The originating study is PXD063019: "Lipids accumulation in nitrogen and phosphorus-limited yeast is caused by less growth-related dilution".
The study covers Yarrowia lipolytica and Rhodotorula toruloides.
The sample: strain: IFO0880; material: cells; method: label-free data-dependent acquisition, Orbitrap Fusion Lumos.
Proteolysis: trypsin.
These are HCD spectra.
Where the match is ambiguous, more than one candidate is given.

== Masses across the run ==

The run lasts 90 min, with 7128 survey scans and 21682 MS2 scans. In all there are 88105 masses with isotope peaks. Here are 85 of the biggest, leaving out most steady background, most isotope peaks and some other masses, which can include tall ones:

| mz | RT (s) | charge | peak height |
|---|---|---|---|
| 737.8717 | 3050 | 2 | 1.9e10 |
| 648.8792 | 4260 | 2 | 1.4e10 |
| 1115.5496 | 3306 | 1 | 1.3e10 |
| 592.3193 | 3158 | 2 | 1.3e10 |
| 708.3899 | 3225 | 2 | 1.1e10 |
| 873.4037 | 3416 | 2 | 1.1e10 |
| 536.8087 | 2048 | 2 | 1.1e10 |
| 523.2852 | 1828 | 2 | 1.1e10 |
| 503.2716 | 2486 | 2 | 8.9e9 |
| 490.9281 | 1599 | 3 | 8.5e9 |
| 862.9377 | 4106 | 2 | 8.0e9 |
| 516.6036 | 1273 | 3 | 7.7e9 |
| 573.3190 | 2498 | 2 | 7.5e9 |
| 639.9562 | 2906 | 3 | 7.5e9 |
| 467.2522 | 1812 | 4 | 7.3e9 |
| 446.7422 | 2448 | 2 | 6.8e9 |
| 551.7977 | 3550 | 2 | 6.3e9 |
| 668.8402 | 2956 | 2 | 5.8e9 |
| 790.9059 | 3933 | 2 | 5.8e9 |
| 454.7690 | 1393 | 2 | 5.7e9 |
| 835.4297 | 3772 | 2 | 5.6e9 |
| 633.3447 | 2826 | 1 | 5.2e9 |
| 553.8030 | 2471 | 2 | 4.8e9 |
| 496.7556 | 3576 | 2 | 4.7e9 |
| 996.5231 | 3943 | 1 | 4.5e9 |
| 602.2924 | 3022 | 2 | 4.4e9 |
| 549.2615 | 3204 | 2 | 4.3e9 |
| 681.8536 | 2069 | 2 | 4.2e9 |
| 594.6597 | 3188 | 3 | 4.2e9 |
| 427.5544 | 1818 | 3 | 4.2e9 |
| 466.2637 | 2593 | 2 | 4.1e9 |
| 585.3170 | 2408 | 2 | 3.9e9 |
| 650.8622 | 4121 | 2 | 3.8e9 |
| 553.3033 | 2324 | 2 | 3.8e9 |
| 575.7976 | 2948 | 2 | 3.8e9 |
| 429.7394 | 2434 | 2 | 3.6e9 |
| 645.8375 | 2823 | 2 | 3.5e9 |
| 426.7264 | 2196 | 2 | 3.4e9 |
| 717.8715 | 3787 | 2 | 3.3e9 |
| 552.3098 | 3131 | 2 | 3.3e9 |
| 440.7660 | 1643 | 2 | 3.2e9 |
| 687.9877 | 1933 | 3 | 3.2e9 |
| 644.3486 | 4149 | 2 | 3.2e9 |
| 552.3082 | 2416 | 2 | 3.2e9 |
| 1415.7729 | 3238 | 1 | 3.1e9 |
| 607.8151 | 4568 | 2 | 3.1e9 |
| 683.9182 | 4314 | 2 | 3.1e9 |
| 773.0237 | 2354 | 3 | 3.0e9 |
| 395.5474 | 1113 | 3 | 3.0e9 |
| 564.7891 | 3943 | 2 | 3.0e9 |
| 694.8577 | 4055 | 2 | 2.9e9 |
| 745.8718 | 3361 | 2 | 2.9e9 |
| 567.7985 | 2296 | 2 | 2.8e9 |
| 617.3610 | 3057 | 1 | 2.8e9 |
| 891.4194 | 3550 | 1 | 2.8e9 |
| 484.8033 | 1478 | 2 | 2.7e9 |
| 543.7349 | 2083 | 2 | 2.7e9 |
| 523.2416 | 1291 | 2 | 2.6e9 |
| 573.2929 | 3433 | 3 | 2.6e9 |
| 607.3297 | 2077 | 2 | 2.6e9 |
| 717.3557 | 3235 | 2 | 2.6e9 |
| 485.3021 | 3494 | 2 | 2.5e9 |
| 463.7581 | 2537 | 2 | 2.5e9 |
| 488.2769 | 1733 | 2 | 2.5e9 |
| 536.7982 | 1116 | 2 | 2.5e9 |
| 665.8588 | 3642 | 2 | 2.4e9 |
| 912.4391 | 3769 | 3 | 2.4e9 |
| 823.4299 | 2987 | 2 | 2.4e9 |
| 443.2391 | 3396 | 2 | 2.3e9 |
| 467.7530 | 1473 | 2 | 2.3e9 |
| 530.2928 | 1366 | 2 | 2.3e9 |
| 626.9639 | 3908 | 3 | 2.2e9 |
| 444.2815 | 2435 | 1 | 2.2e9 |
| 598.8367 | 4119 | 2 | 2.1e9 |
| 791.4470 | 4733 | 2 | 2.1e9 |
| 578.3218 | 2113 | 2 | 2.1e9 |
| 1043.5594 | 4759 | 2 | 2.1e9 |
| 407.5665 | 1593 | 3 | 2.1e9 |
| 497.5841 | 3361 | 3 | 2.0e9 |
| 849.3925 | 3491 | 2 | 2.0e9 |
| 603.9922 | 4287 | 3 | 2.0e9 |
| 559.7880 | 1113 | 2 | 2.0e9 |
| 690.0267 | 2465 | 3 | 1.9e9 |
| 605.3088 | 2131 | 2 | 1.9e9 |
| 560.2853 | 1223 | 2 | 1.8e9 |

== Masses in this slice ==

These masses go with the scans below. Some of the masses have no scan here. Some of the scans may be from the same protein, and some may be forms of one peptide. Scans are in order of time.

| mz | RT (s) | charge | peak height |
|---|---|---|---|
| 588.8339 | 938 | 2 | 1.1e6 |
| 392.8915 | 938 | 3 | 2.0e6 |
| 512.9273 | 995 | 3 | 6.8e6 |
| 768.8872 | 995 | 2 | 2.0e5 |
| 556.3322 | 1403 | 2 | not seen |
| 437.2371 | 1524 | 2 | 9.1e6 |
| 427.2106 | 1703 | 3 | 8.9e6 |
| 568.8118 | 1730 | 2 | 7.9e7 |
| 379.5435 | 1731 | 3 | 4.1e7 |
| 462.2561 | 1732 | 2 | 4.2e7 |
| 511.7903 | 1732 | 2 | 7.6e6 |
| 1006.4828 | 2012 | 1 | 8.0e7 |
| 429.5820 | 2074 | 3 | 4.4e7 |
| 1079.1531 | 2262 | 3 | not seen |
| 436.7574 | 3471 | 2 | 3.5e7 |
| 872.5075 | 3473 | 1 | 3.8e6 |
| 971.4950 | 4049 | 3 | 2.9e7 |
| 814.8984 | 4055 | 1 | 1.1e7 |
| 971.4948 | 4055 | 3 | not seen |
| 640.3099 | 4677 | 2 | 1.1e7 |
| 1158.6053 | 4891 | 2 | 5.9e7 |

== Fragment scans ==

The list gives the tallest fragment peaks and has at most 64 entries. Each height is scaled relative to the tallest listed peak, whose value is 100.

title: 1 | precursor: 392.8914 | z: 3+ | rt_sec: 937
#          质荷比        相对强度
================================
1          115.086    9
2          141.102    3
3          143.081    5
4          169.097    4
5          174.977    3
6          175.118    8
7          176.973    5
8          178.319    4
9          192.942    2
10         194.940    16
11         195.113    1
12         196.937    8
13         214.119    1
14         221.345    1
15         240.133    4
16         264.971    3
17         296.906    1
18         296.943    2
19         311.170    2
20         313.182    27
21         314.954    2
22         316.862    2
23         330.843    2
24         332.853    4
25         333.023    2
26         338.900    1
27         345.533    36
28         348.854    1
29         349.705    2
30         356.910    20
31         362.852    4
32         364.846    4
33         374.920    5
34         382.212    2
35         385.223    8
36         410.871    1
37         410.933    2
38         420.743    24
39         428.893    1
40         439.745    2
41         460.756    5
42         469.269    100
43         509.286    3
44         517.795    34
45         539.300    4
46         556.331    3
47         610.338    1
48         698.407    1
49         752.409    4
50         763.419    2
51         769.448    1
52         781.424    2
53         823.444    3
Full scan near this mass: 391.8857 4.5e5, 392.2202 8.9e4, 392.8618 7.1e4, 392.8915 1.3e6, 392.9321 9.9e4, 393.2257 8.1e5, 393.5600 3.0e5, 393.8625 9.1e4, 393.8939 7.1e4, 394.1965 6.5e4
Annotation: 115.09 (a2), 141.10 (internal AP-CO), 143.08 (b2), 169.10 (internal AP), 175.12 (y1), 195.11 (internal PP), 214.12 (internal AAA), 240.13 (b3), 311.17 (internal PAAA), 313.18 (y9+++), 345.53 (y10+++), 349.71 (y6++), 385.22 (y7++), 420.74 (y8++), 460.76 (y9-NH3++), 469.27 (y9++), 509.29 (y10-NH3++), 517.80 (y10++), 539.30 (y4-NH3), 556.33 (y4), 610.34 (y5-NH3), 698.41 (y6), 752.41 (y7-NH3), 769.45 (y7), 823.44 (y8-NH3)
Plausible peptides: {"AAPPAAAAPQRR": "99%"}
Protein: ATP-dependent RNA helicase (FGENESH: predicted gene_10.327, A0A0K3CIY5)

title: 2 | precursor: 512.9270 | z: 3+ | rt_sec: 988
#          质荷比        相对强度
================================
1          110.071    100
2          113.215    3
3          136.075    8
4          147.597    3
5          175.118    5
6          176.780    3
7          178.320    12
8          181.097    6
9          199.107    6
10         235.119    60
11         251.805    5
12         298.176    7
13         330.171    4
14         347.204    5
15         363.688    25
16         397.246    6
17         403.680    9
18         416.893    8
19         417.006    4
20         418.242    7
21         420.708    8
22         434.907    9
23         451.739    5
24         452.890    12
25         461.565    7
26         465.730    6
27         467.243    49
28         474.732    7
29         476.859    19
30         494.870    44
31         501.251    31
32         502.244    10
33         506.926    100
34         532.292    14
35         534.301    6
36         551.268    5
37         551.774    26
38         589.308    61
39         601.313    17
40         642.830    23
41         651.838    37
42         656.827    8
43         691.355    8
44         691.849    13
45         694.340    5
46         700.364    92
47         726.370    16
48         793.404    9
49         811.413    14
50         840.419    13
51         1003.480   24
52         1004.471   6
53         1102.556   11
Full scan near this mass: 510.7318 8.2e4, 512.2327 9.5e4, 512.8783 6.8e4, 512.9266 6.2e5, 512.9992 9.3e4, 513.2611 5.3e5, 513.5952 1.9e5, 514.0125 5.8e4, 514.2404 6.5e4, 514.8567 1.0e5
Annotation: 110.07 (immonium H), 136.08 (immonium Y), 175.12 (y1), 181.10 (internal PT-H2O), 199.11 (internal PT), 235.12 (b2), 298.18 (internal PTV), 330.17 (y3-NH3), 347.20 (y3), 363.69 (y7++), 397.25 (internal PTVV), 418.24 (y4), 420.71 (y8++), 465.73 (b8-H2O++), 467.24 (y13+++), 474.73 (b8++), 502.24 (y9++), 506.93 (parent-H2O+++), 532.29 (y5), 534.30 (b5), 551.27 (b10-H2O++), 551.77 (y10++), 589.31 (y6), 601.31 (y11++), 642.83 (y12-H2O++), 651.84 (y12++), 691.36 (y13-H2O++), 691.85 (y13-NH3++), 700.36 (y13++), 726.37 (y7), 793.40 (b7-H2O), 811.41 (b7), 840.42 (y8), 1003.48 (y9), 1102.56 (y10)
Plausible peptides: {"HPTVVYNHGNAATR": "99%"}
Protein: Alpha beta-hydrolase (FGENESH: predicted gene_1.380, A0A0K3C4H6)

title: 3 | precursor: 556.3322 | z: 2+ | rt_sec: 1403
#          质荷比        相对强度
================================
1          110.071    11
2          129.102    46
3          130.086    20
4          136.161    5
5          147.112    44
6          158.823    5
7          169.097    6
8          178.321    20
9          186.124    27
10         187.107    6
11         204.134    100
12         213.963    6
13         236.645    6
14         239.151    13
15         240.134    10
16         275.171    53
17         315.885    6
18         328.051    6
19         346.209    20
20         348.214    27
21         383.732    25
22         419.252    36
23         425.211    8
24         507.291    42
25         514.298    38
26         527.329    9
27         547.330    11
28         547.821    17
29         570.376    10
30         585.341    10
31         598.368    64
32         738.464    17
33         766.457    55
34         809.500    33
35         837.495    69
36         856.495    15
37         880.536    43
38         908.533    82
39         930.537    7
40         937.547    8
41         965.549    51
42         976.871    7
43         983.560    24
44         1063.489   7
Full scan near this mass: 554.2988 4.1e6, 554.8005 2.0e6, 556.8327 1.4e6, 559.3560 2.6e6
Annotation: 129.10 (y1-H2O), 130.09 (y1-NH3), 147.11 (y1), 169.10 (internal AP), 186.12 (y2-H2O), 187.11 (y2-NH3), 204.13 (y2), 239.15 (b2-NH3), 240.13 (internal APA), 275.17 (y3), 346.21 (y4), 348.21 (b7++), 383.73 (b8++), 419.25 (b9++), 514.30 (y6), 527.33 (b5), 547.33 (parent-H2O++), 547.82 (parent-NH3++), 570.38 (a6), 585.34 (y7), 598.37 (b6), 738.46 (a8), 766.46 (b8), 809.50 (a9), 837.50 (b9), 856.50 (y10), 880.54 (a10), 908.53 (b10), 965.55 (b11)
Plausible peptides: {"VRASLAPAAAGK": "99%"}
Protein: U3 small nucleolar RNA-associated protein 10 (FGENESH: predicted gene_13.77, A0A0K3CT51)

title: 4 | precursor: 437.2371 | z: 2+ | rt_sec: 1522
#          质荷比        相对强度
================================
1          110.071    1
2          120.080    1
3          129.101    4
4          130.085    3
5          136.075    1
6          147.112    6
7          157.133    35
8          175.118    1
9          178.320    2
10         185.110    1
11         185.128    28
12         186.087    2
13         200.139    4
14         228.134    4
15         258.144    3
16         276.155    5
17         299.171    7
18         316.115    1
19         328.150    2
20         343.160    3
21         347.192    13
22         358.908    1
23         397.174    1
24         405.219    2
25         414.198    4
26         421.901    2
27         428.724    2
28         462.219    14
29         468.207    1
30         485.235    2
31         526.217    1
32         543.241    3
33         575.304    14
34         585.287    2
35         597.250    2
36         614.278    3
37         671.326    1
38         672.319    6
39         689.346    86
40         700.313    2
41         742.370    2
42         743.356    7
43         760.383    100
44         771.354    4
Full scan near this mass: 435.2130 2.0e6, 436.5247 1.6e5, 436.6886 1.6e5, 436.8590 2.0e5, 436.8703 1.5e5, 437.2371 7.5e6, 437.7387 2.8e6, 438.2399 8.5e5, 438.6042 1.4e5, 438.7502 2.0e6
Annotation: 129.10 (y1-H2O), 130.09 (y1-NH3), 147.11 (y1), 157.13 (a2), 185.13 (b2), 186.09 (internal AN), 200.14 (internal NL-CO), 228.13 (internal NL), 258.14 (y2-H2O), 276.16 (y2), 299.17 (b3), 316.12 (internal DAE), 343.16 (internal NLD), 347.19 (y3), 414.20 (internal ANLD), 428.72 (parent-NH3++), 462.22 (y4), 575.30 (y5), 672.32 (y6-NH3), 689.35 (y6), 742.37 (y7-H2O), 743.36 (y7-NH3), 760.38 (y7)
Plausible peptides: {"IANLDAEK": "99%"}
Protein: BY PROTMAP: gi|472581761|gb|EMS19476.1| anucleate primary sterigmata protein b [Rhodosporidium toruloides NP11] gi|647402497|emb|CDR48730.1| RHTO0S20e00122g1_1 [Rhodosporidium toruloides] (FGENESH: predicted gene_15.2, A0A0K3CQX1)

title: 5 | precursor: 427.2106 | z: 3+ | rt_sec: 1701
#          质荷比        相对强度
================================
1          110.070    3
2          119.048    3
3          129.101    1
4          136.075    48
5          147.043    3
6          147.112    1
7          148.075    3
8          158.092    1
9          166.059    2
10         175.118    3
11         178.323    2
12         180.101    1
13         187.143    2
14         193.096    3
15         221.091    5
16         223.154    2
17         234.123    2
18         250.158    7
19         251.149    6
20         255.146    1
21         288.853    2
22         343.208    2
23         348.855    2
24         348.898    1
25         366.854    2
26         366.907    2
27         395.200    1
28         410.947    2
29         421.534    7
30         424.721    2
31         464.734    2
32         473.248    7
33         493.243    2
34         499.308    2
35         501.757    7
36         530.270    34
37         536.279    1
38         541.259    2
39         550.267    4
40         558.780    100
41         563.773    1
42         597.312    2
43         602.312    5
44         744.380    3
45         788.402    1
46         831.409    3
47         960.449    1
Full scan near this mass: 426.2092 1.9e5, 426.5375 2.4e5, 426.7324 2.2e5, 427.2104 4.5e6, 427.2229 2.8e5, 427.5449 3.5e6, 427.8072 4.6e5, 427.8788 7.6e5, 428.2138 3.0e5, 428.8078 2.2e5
Annotation: 136.08 (immonium Y), 158.09 (y1-NH3), 175.12 (y1), 193.10 (a2), 221.09 (b2), 250.16 (y4++), 255.15 (y2-NH3), 343.21 (y3), 421.53 (parent-NH3+++), 424.72 (y7++), 464.73 (y8-NH3++), 473.25 (y8++), 493.24 (y9-NH3++), 499.31 (y4), 501.76 (y9++), 530.27 (y10++), 550.27 (y11-NH3++), 558.78 (y11++), 597.31 (y5-NH3), 744.38 (y6-NH3), 831.41 (y7-NH3)
Plausible peptides: {"YGGGPSFDRAPR": "99%"}
Protein: ATP-dependent RNA helicase (FGENESH: predicted gene_10.327, A0A0K3CIY5)

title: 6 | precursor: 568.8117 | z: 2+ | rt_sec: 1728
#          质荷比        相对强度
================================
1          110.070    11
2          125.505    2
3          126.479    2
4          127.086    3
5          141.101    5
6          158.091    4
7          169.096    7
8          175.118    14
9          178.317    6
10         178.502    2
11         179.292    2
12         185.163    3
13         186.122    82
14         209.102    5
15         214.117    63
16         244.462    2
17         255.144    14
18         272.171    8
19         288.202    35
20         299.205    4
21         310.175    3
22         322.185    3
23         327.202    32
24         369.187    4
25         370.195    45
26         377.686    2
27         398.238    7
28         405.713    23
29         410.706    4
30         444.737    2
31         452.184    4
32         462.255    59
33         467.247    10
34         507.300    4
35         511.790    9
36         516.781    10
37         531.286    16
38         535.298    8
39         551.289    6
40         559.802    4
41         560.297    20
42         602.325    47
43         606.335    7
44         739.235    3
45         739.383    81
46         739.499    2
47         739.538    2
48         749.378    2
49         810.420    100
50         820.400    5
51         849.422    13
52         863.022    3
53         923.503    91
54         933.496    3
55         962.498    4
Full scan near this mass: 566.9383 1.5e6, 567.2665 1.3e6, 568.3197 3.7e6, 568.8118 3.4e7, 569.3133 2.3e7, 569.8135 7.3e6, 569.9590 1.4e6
Annotation: 110.07 (immonium H), 158.09 (y1-NH3), 175.12 (y1), 186.12 (a2), 209.10 (internal AH), 214.12 (b2), 288.20 (y2), 299.21 (a3), 310.18 (b3-NH3), 322.19 (internal LAH), 327.20 (b3), 370.20 (y6++), 398.24 (b4), 405.71 (y7++), 452.18 (internal HANE), 462.26 (y8++), 507.30 (a5), 511.79 (y9++), 531.29 (y4), 535.30 (b5), 559.80 (parent-H2O++), 560.30 (parent-NH3++), 602.33 (y5), 606.34 (b6), 739.38 (y6), 810.42 (y7), 849.42 (b8), 923.50 (y8), 962.50 (b9)
Plausible peptides: {"NVLAHANEIR": "99%"}
Protein: U3 small nucleolar RNA-associated protein 10 (FGENESH: predicted gene_13.77, A0A0K3CT51)

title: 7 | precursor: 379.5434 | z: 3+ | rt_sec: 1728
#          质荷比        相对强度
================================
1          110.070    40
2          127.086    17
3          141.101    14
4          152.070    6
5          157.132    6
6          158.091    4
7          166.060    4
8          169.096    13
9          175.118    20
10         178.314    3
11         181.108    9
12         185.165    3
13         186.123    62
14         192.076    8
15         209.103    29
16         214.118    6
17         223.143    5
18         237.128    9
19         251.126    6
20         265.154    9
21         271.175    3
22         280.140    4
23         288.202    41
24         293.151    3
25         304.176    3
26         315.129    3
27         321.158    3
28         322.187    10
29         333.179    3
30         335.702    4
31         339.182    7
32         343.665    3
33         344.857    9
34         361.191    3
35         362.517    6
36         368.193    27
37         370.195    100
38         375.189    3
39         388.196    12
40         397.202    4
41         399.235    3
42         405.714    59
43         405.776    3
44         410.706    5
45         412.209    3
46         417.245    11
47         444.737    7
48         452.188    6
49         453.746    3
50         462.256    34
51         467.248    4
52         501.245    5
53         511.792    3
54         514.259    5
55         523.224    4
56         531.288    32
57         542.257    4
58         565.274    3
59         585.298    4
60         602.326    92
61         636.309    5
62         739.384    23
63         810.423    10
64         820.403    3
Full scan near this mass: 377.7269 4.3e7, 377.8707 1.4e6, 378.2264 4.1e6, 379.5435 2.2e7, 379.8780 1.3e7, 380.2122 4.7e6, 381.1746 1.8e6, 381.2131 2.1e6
The same neutral mass as scan 6, in a different charge state and at about the same time. The peaks in common include that scan's y4, y5, y6, y6++, y7, y7++, y8++ and y9++.
Annotation: 110.07 (immonium H), 158.09 (y1-NH3), 175.12 (y1), 181.11 (internal AH-CO), 186.12 (a2), 209.10 (internal AH), 214.12 (b2), 271.18 (y2-NH3), 280.14 (internal AHA), 288.20 (y2), 293.15 (y5-NH3++), 315.13 (internal ANE), 322.19 (internal LAH), 361.19 (y6-H2O++), 370.20 (y6++), 397.20 (y7-NH3++), 399.24 (y3-H2O), 405.71 (y7++), 417.25 (y3), 452.19 (internal HANE), 453.75 (y8-NH3++), 462.26 (y8++), 511.79 (y9++), 514.26 (y4-NH3), 531.29 (y4), 585.30 (y5-NH3), 602.33 (y5), 739.38 (y6), 810.42 (y7)
Plausible peptides: {"NVLAHANEIR": "99%"}
Protein: U3 small nucleolar RNA-associated protein 10 (FGENESH: predicted gene_13.77, A0A0K3CT51)

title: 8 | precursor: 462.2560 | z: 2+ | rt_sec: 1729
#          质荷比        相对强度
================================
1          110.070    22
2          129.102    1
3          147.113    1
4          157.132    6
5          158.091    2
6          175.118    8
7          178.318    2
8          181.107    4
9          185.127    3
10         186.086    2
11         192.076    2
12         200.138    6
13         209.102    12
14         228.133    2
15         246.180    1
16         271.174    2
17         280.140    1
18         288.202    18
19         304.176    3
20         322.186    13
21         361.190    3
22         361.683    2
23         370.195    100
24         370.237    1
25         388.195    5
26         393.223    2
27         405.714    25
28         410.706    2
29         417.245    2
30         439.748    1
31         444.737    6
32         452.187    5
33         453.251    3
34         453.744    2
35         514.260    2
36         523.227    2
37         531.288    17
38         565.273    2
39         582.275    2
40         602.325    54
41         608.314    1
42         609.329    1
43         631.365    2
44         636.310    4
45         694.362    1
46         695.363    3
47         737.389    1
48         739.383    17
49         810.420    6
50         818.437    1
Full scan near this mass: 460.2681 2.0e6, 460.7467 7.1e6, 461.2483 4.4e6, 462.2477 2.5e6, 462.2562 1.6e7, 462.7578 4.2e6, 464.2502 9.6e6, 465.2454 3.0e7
Against scan 7, this peptide measures about 213.11 Da lighter. The two peak together, so the shorter may have broken off the longer in the ion source. Recurring here: scan 7's y2, y3, y4, y5, y6, y6++, y7 and y7++.
Annotation: 110.07 (immonium H), 157.13 (a2), 158.09 (y1-NH3), 175.12 (y1), 181.11 (internal AH-CO), 185.13 (b2), 186.09 (internal AN), 209.10 (internal AH), 271.17 (y2-NH3), 280.14 (internal AHA), 288.20 (y2), 304.18 (b3-H2O), 322.19 (b3), 361.19 (y6-H2O++), 361.68 (y6-NH3++), 370.20 (y6++), 393.22 (b4), 405.71 (y7++), 417.25 (y3), 452.19 (internal HANE), 453.25 (parent-H2O++), 453.74 (parent-NH3++), 514.26 (y4-NH3), 531.29 (y4), 602.33 (y5), 608.31 (a6), 636.31 (b6), 739.38 (y6), 810.42 (y7)
Plausible peptides: {"LAHANEIR": "99%"}
Protein: U3 small nucleolar RNA-associated protein 10 (FGENESH: predicted gene_13.77, A0A0K3CT51)

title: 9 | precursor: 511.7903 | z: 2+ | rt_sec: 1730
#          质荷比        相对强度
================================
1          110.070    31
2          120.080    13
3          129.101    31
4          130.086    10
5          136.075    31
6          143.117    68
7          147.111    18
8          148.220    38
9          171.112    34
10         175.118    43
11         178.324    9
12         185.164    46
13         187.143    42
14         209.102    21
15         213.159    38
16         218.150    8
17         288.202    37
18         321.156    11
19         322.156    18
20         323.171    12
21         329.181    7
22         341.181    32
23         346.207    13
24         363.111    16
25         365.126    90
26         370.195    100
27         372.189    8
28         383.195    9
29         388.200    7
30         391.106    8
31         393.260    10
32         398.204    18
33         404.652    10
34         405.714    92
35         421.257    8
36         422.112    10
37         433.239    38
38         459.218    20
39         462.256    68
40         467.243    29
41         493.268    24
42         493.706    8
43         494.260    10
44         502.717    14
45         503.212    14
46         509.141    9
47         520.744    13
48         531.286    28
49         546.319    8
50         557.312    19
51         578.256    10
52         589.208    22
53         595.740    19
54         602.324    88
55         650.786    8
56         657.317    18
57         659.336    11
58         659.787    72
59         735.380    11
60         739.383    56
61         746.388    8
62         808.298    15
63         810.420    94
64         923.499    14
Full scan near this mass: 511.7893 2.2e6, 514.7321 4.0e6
Relative to scan 8, this peptide measures about 99.07 Da heavier. The two peak together, so the shorter may have broken off the longer in the ion source. The peaks in common include that scan's y1, y2, y4, y5, y6, y6++, y7 and y7++. Shifted by that mass: that scan's b3 to 421.26 (b4 here), b6 to 735.38 (b7 here).
Annotation: 110.07 (immonium H), 175.12 (y1), 185.16 (a2), 209.10 (internal AH), 213.16 (b2), 288.20 (y2), 370.20 (y6++), 393.26 (a4), 405.71 (y7++), 421.26 (b4), 462.26 (y8++), 531.29 (y4), 602.32 (y5), 735.38 (b7), 739.38 (y6), 810.42 (y7), 923.50 (y8)
Plausible peptides: {"VLAHANEIR": "99%"}
Protein: U3 small nucleolar RNA-associated protein 10 (FGENESH: predicted gene_13.77, A0A0K3CT51)

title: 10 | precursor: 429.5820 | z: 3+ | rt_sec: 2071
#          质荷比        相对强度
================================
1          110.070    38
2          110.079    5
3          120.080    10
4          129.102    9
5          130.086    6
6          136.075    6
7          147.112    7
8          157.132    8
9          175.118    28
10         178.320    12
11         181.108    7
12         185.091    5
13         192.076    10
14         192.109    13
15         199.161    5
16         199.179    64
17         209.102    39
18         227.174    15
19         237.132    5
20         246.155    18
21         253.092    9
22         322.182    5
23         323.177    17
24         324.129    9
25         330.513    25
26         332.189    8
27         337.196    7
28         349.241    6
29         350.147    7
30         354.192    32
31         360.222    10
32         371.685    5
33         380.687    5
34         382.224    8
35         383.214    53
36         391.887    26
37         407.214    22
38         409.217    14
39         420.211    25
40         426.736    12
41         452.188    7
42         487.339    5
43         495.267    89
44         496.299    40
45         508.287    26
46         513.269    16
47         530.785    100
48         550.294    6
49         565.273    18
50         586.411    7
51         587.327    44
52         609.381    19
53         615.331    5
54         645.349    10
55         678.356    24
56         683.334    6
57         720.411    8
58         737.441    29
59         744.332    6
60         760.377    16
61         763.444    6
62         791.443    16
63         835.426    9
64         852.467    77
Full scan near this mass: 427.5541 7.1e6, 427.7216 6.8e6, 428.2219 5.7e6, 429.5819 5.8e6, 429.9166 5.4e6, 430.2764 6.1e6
Annotation: 110.07 (immonium H), 175.12 (y1), 181.11 (internal AH-CO), 192.11 (y3++), 199.18 (a2), 209.10 (internal AH), 227.17 (b2), 246.16 (y2), 253.09 (internal HD), 324.13 (internal AHD), 330.51 (y8+++), 354.19 (y9+++), 383.21 (y3), 391.89 (y10+++), 426.74 (y7++), 452.19 (internal AHDQ), 495.27 (y8++), 496.30 (y4), 530.79 (y9++), 550.29 (b5), 587.33 (y10++), 609.38 (y5), 678.36 (b6), 720.41 (y6-NH3), 737.44 (y6), 763.44 (a7), 791.44 (b7), 852.47 (y7)
Plausible peptides: {"LLAHDQLLHAR": "65%", "LIAHDQLLHAR": "35%"}
The sequence fits with Ile and with Leu.
Protein: ATP-dependent RNA helicase (FGENESH: predicted gene_10.327, A0A0K3CIY5)

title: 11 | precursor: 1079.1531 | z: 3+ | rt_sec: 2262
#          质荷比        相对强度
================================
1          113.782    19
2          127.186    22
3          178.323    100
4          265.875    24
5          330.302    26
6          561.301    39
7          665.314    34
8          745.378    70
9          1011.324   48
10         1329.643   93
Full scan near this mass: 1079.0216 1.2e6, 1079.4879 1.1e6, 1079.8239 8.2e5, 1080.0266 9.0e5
Annotation: 561.30 (y5), 665.31 (y13++), 745.38 (y7), 1329.64 (y13)
Plausible peptides: {"GHGSGSSFGNESALSTSAGNTPQSSANPSPTSTR": "60%", "other": "40%"}
Protein: Protein phosphatase 2C-domain containing protein (AAT19DRAFT_11667, A0A2S9ZW90), if the peptide is right

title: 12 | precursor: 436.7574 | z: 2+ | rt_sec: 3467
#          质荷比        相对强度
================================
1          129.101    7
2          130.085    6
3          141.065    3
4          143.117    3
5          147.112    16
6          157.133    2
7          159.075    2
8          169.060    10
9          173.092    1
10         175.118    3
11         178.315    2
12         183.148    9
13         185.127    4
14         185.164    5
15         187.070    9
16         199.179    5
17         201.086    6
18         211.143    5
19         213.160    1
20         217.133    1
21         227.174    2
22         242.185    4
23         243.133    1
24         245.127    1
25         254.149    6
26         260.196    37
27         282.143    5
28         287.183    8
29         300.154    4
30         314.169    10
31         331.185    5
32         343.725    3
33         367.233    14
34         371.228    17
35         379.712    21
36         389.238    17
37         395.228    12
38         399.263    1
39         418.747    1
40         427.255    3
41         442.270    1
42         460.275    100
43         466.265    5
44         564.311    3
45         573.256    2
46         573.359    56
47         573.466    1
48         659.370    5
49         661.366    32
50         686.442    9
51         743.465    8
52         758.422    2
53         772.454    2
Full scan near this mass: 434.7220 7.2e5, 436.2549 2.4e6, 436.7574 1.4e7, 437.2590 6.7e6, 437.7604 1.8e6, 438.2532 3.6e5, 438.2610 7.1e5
Annotation: 129.10 (y1-H2O), 130.09 (y1-NH3), 147.11 (y1), 157.13 (internal LA-CO), 159.08 (a2), 169.06 (b2-H2O), 173.09 (internal AE-CO), 185.13 (internal LA), 187.07 (b2), 199.18 (internal LL-CO), 201.09 (internal AE), 227.17 (internal LL), 242.19 (y2-H2O), 243.13 (internal EL), 260.20 (y2), 282.14 (b3-H2O), 287.18 (y5++), 300.15 (b3), 314.17 (internal LAE), 343.73 (y6++), 371.23 (y3-H2O), 389.24 (y3), 395.23 (b4-H2O), 427.26 (internal LLAE), 460.28 (y4), 466.27 (b5-H2O), 573.36 (y5), 686.44 (y6), 743.47 (y7)
Plausible peptides: {"EGLLAELK": "99%"}
Protein: U3 small nucleolar RNA-associated protein 10 (FGENESH: predicted gene_13.77, A0A0K3CT51)

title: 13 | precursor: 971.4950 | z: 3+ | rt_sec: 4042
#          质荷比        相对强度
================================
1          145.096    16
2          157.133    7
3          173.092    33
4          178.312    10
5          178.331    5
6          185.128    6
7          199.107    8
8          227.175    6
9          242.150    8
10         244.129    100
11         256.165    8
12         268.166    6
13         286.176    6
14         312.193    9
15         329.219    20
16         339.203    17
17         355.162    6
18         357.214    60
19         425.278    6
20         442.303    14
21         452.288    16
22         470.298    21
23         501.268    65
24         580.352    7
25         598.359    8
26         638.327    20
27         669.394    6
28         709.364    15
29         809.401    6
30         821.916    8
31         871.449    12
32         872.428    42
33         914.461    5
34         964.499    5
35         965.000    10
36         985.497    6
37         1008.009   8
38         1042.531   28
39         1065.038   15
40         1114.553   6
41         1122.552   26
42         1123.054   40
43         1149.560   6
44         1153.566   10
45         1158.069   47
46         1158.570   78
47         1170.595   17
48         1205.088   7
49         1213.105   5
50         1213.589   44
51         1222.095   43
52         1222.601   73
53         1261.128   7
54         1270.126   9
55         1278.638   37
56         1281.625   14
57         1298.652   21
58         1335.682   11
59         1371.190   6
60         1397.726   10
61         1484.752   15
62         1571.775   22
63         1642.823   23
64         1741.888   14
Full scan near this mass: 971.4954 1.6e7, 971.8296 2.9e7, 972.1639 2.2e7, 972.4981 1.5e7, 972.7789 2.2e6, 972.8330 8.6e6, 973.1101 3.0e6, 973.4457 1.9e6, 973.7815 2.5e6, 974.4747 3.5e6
Annotation: 145.10 (a2), 157.13 (internal AL-CO), 173.09 (b2), 185.13 (internal AL), 227.18 (internal LL), 242.15 (internal LQ), 244.13 (b3), 256.17 (internal AAL), 268.17 (internal SVV-H2O), 286.18 (internal SVV), 329.22 (a4), 339.20 (b4-H2O), 355.16 (internal PGAE), 357.21 (b4), 442.30 (a5), 452.29 (b5-H2O), 470.30 (b5), 501.27 (y5), 580.35 (b6-H2O), 598.36 (b6), 638.33 (y6), 669.39 (b7), 709.36 (y7), 821.92 (y16++), 871.45 (y17++), 872.43 (y8), 964.50 (y19++), 965.00 (y19++ isotope), 985.50 (b10), 1008.01 (y20++), 1042.53 (y10), 1065.04 (y21++), 1122.55 (y22++), 1123.05 (y22++ isotope), 1149.56 (y23-NH3++), 1158.07 (y23++), 1158.57 (y23++ isotope), 1170.60 (y11), 1213.59 (y24-NH3++), 1222.10 (y24++), 1222.60 (y24++ isotope), 1270.13 (y25-NH3++), 1278.64 (y25++), 1281.63 (y12-NH3), 1298.65 (y12), 1397.73 (y13), 1484.75 (y14), 1571.78 (y15), 1642.82 (y16), 1741.89 (y17)
Plausible peptides: {"TAALLQADNSSVVASSVQQAVYAHPGAEK": "99%"}
Protein: U3 small nucleolar RNA-associated protein 10 (FGENESH: predicted gene_13.77, A0A0K3CT51)

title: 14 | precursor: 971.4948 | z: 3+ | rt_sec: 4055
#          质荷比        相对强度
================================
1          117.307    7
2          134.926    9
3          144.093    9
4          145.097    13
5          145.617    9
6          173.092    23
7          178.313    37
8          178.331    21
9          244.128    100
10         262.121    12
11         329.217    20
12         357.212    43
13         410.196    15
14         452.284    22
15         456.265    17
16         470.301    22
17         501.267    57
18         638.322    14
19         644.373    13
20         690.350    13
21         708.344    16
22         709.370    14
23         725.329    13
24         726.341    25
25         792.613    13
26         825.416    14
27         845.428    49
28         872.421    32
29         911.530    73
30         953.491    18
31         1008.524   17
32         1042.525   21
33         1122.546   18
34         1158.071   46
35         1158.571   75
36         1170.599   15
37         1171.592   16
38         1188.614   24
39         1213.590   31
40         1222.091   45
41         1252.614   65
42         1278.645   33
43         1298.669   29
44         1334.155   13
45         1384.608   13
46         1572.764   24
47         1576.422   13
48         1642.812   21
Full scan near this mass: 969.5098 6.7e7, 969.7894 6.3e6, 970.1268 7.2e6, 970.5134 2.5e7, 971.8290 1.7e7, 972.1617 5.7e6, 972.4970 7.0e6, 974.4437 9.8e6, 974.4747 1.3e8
Same precursor as scan 13 and at about the same time. Shared peaks include scan 13's y10, y11, y12, y16, y22++, y23++, y24++ and y25++.
Annotation: 145.10 (a2), 173.09 (b2), 244.13 (b3), 329.22 (a4), 357.21 (b4), 452.28 (b5-H2O), 470.30 (b5), 501.27 (y5), 638.32 (y6), 690.35 (y13-H2O++), 709.37 (y7), 872.42 (y8), 953.49 (y9-H2O), 1042.53 (y10), 1122.55 (y22++), 1158.07 (y23++), 1158.57 (y23++ isotope), 1170.60 (y11), 1171.59 (b12), 1213.59 (y24-NH3++), 1222.09 (y24++), 1278.65 (y25++), 1298.67 (y12), 1642.81 (y16)
Plausible peptides: {"TAALLQADNSSVVASSVQQAVYAHPGAEK": "99%"}
Protein: U3 small nucleolar RNA-associated protein 10 (FGENESH: predicted gene_13.77, A0A0K3CT51)

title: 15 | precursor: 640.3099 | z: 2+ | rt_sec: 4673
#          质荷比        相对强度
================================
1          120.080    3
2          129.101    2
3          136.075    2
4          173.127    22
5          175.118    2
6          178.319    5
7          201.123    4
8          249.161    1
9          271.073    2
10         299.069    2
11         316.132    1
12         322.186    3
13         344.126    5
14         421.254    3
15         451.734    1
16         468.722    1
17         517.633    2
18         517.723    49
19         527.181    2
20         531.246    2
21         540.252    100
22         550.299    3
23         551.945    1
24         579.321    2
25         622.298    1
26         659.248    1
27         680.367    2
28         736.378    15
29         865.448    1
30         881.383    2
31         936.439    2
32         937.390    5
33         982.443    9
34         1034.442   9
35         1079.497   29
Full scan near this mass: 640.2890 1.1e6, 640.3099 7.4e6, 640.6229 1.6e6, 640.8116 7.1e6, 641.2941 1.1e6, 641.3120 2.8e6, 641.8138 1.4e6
Annotation: -
Plausible peptides: unassigned

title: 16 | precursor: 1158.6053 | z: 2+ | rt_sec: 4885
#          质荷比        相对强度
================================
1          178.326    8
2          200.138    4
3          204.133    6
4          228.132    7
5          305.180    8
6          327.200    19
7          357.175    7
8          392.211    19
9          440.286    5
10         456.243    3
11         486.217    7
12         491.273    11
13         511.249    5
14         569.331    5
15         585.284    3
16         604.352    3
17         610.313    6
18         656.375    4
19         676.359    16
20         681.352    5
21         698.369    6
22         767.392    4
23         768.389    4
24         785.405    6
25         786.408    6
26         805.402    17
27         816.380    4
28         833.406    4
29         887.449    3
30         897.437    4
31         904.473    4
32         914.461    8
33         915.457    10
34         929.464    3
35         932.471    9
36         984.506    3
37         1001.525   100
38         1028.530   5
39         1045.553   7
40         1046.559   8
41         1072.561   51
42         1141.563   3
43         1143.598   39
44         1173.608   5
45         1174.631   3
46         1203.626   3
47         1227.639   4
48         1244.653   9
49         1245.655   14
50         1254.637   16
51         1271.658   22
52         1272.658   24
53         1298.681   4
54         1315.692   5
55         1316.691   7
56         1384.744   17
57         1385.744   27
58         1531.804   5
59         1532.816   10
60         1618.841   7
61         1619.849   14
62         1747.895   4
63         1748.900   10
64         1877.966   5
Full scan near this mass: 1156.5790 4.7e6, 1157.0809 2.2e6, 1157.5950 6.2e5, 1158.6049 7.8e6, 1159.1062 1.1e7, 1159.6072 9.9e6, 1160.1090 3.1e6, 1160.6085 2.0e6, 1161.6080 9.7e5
Annotation: 200.14 (internal NL-CO), 204.13 (y2), 228.13 (internal NL), 305.18 (y3), 327.20 (b3), 357.18 (internal NLE), 392.21 (y4), 440.29 (b4), 456.24 (internal VNLE), 486.22 (internal NLEE), 491.27 (y5), 511.25 (internal PVEGQ), 569.33 (b5), 676.36 (y7), 681.35 (b6-NH3), 698.37 (b6), 767.39 (b7-H2O), 768.39 (b7-NH3), 785.41 (b7), 805.40 (y8), 887.45 (y9-NH3), 904.47 (y9), 914.46 (b8-H2O), 915.46 (b8-NH3), 932.47 (b8), 984.51 (y10-NH3), 1001.53 (y10), 1028.53 (b9-NH3), 1045.55 (b9), 1046.56 (b9 isotope), 1072.56 (y11), 1143.60 (y12), 1173.61 (b10), 1227.64 (b11-NH3), 1244.65 (b11), 1254.64 (y13-NH3), 1271.66 (y13), 1272.66 (y13 isotope), 1298.68 (b12-NH3), 1315.69 (b12), 1316.69 (b12 isotope), 1384.74 (y14), 1385.74 (y14 isotope), 1531.80 (y15), 1618.84 (y16), 1747.90 (y17)
Plausible peptides: {"LVNLEESFLQAAPVEGQVSTGK": "99%"}
Protein: U3 small nucleolar RNA-associated protein 10 (FGENESH: predicted gene_13.77, A0A0K3CT51)

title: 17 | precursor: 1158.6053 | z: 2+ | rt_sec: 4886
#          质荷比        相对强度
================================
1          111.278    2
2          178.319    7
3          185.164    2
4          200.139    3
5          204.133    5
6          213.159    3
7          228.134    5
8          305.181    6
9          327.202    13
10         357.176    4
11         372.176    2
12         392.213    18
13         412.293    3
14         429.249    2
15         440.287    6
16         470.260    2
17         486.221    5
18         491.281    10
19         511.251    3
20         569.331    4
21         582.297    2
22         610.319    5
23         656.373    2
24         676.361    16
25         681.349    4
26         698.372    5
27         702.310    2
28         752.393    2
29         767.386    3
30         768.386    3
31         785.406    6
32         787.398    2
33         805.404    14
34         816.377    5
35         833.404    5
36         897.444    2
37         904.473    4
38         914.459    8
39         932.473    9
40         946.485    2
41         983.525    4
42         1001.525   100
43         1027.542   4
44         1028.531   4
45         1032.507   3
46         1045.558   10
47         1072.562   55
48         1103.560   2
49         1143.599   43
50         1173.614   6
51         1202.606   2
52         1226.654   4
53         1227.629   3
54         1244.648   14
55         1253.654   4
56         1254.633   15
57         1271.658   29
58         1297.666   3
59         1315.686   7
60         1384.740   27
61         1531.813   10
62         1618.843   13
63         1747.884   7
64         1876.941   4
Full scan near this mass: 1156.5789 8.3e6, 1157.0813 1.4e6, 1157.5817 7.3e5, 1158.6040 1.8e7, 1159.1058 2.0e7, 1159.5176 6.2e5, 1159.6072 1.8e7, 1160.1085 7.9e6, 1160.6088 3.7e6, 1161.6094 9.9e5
Same precursor as scan 16 and at about the same time. Shared peaks include scan 16's y10, y11, y12, y13, y14, y15, y16 and y17.
Annotation: 185.16 (a2), 200.14 (internal NL-CO), 204.13 (y2), 213.16 (b2), 228.13 (internal NL), 305.18 (y3), 327.20 (b3), 357.18 (internal NLE), 372.18 (internal LEE), 392.21 (y4), 412.29 (a4), 440.29 (b4), 486.22 (internal NLEE), 491.28 (y5), 511.25 (internal PVEGQ), 569.33 (b5), 610.32 (internal PVEGQV), 676.36 (y7), 681.35 (b6-NH3), 698.37 (b6), 767.39 (b7-H2O), 785.41 (b7), 787.40 (y8-H2O), 805.40 (y8), 904.47 (y9), 914.46 (b8-H2O), 932.47 (b8), 1001.53 (y10), 1027.54 (b9-H2O), 1028.53 (b9-NH3), 1045.56 (b9), 1072.56 (y11), 1143.60 (y12), 1173.61 (b10), 1227.63 (b11-NH3), 1244.65 (b11), 1253.65 (y13-H2O), 1254.63 (y13-NH3), 1271.66 (y13), 1297.67 (b12-H2O), 1315.69 (b12), 1384.74 (y14), 1531.81 (y15), 1618.84 (y16), 1747.88 (y17), 1876.94 (y18)
Plausible peptides: {"LVNLEESFLQAAPVEGQVSTGK": "99%"}
Protein: U3 small nucleolar RNA-associated protein 10 (FGENESH: predicted gene_13.77, A0A0K3CT51)

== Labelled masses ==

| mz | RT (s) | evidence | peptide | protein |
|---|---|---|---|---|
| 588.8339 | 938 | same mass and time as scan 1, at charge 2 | AAPPAAAAPQRR | ATP-dependent RNA helicase (A0A0K3CIY5) |
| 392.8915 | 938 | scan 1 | AAPPAAAAPQRR | ATP-dependent RNA helicase (A0A0K3CIY5) |
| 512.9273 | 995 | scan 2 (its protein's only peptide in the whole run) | HPTVVYNHGNAATR | Alpha beta-hydrolase (A0A0K3C4H6) (rests on one peptide) |
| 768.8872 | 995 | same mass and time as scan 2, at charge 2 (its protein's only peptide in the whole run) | HPTVVYNHGNAATR | Alpha beta-hydrolase (A0A0K3C4H6) (rests on one peptide) |
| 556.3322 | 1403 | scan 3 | VRASLAPAAAGK | U3 small nucleolar RNA-associated protein 10 (A0A0K3CT51) |
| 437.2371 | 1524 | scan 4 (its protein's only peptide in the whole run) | IANLDAEK | BY PROTMAP: gi|472581761|gb|EMS19476.1| anucleate primary sterigmata protein b [Rhodosporidium toruloides NP11] gi|647402497|emb|CDR48730.1| RHTO0S20e00122g1_1 [Rhodosporidium toruloides] (A0A0K3CQX1) (rests on one peptide) |
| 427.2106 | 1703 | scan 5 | YGGGPSFDRAPR | ATP-dependent RNA helicase (A0A0K3CIY5) |
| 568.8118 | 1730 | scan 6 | NVLAHANEIR | U3 small nucleolar RNA-associated protein 10 (A0A0K3CT51) |
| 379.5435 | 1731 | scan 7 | NVLAHANEIR | U3 small nucleolar RNA-associated protein 10 (A0A0K3CT51) |
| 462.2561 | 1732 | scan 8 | LAHANEIR | U3 small nucleolar RNA-associated protein 10 (A0A0K3CT51) |
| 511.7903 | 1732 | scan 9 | VLAHANEIR | U3 small nucleolar RNA-associated protein 10 (A0A0K3CT51) |
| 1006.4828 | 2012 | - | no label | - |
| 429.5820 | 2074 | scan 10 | LLAHDQLLHAR (I or L uncertain) | ATP-dependent RNA helicase (A0A0K3CIY5) |
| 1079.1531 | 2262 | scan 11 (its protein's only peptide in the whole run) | GHGSGSSFGNESALSTSAGNTPQSSANPSPTSTR (uncertain) | Protein phosphatase 2C-domain containing protein (A0A2S9ZW90), if the peptide is right (rests on one peptide) |
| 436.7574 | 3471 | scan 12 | EGLLAELK | U3 small nucleolar RNA-associated protein 10 (A0A0K3CT51) |
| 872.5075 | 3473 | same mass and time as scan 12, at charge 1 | EGLLAELK | U3 small nucleolar RNA-associated protein 10 (A0A0K3CT51) |
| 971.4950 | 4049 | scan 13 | TAALLQADNSSVVASSVQQAVYAHPGAEK | U3 small nucleolar RNA-associated protein 10 (A0A0K3CT51) |
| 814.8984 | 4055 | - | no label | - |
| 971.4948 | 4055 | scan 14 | TAALLQADNSSVVASSVQQAVYAHPGAEK | U3 small nucleolar RNA-associated protein 10 (A0A0K3CT51) |
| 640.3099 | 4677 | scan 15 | no label | - |
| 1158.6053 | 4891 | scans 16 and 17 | LVNLEESFLQAAPVEGQVSTGK | U3 small nucleolar RNA-associated protein 10 (A0A0K3CT51) |

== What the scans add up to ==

- Scans 1, 5 and 10: 3 peptides of ATP-dependent RNA helicase (FGENESH: predicted gene_10.327, A0A0K3CIY5). These scans cover residues 375-385, 553-564 and 720-731 of its 756 residues.
- Scans 3, 6, 7, 8, 9, 12, 13, 14, 16 and 17: 7 peptides of U3 small nucleolar RNA-associated protein 10 (FGENESH: predicted gene_13.77, A0A0K3CT51). These scans cover residues 508-517, 744-772, 928-939, 1382-1389 and 1472-1493 of its 2114 residues.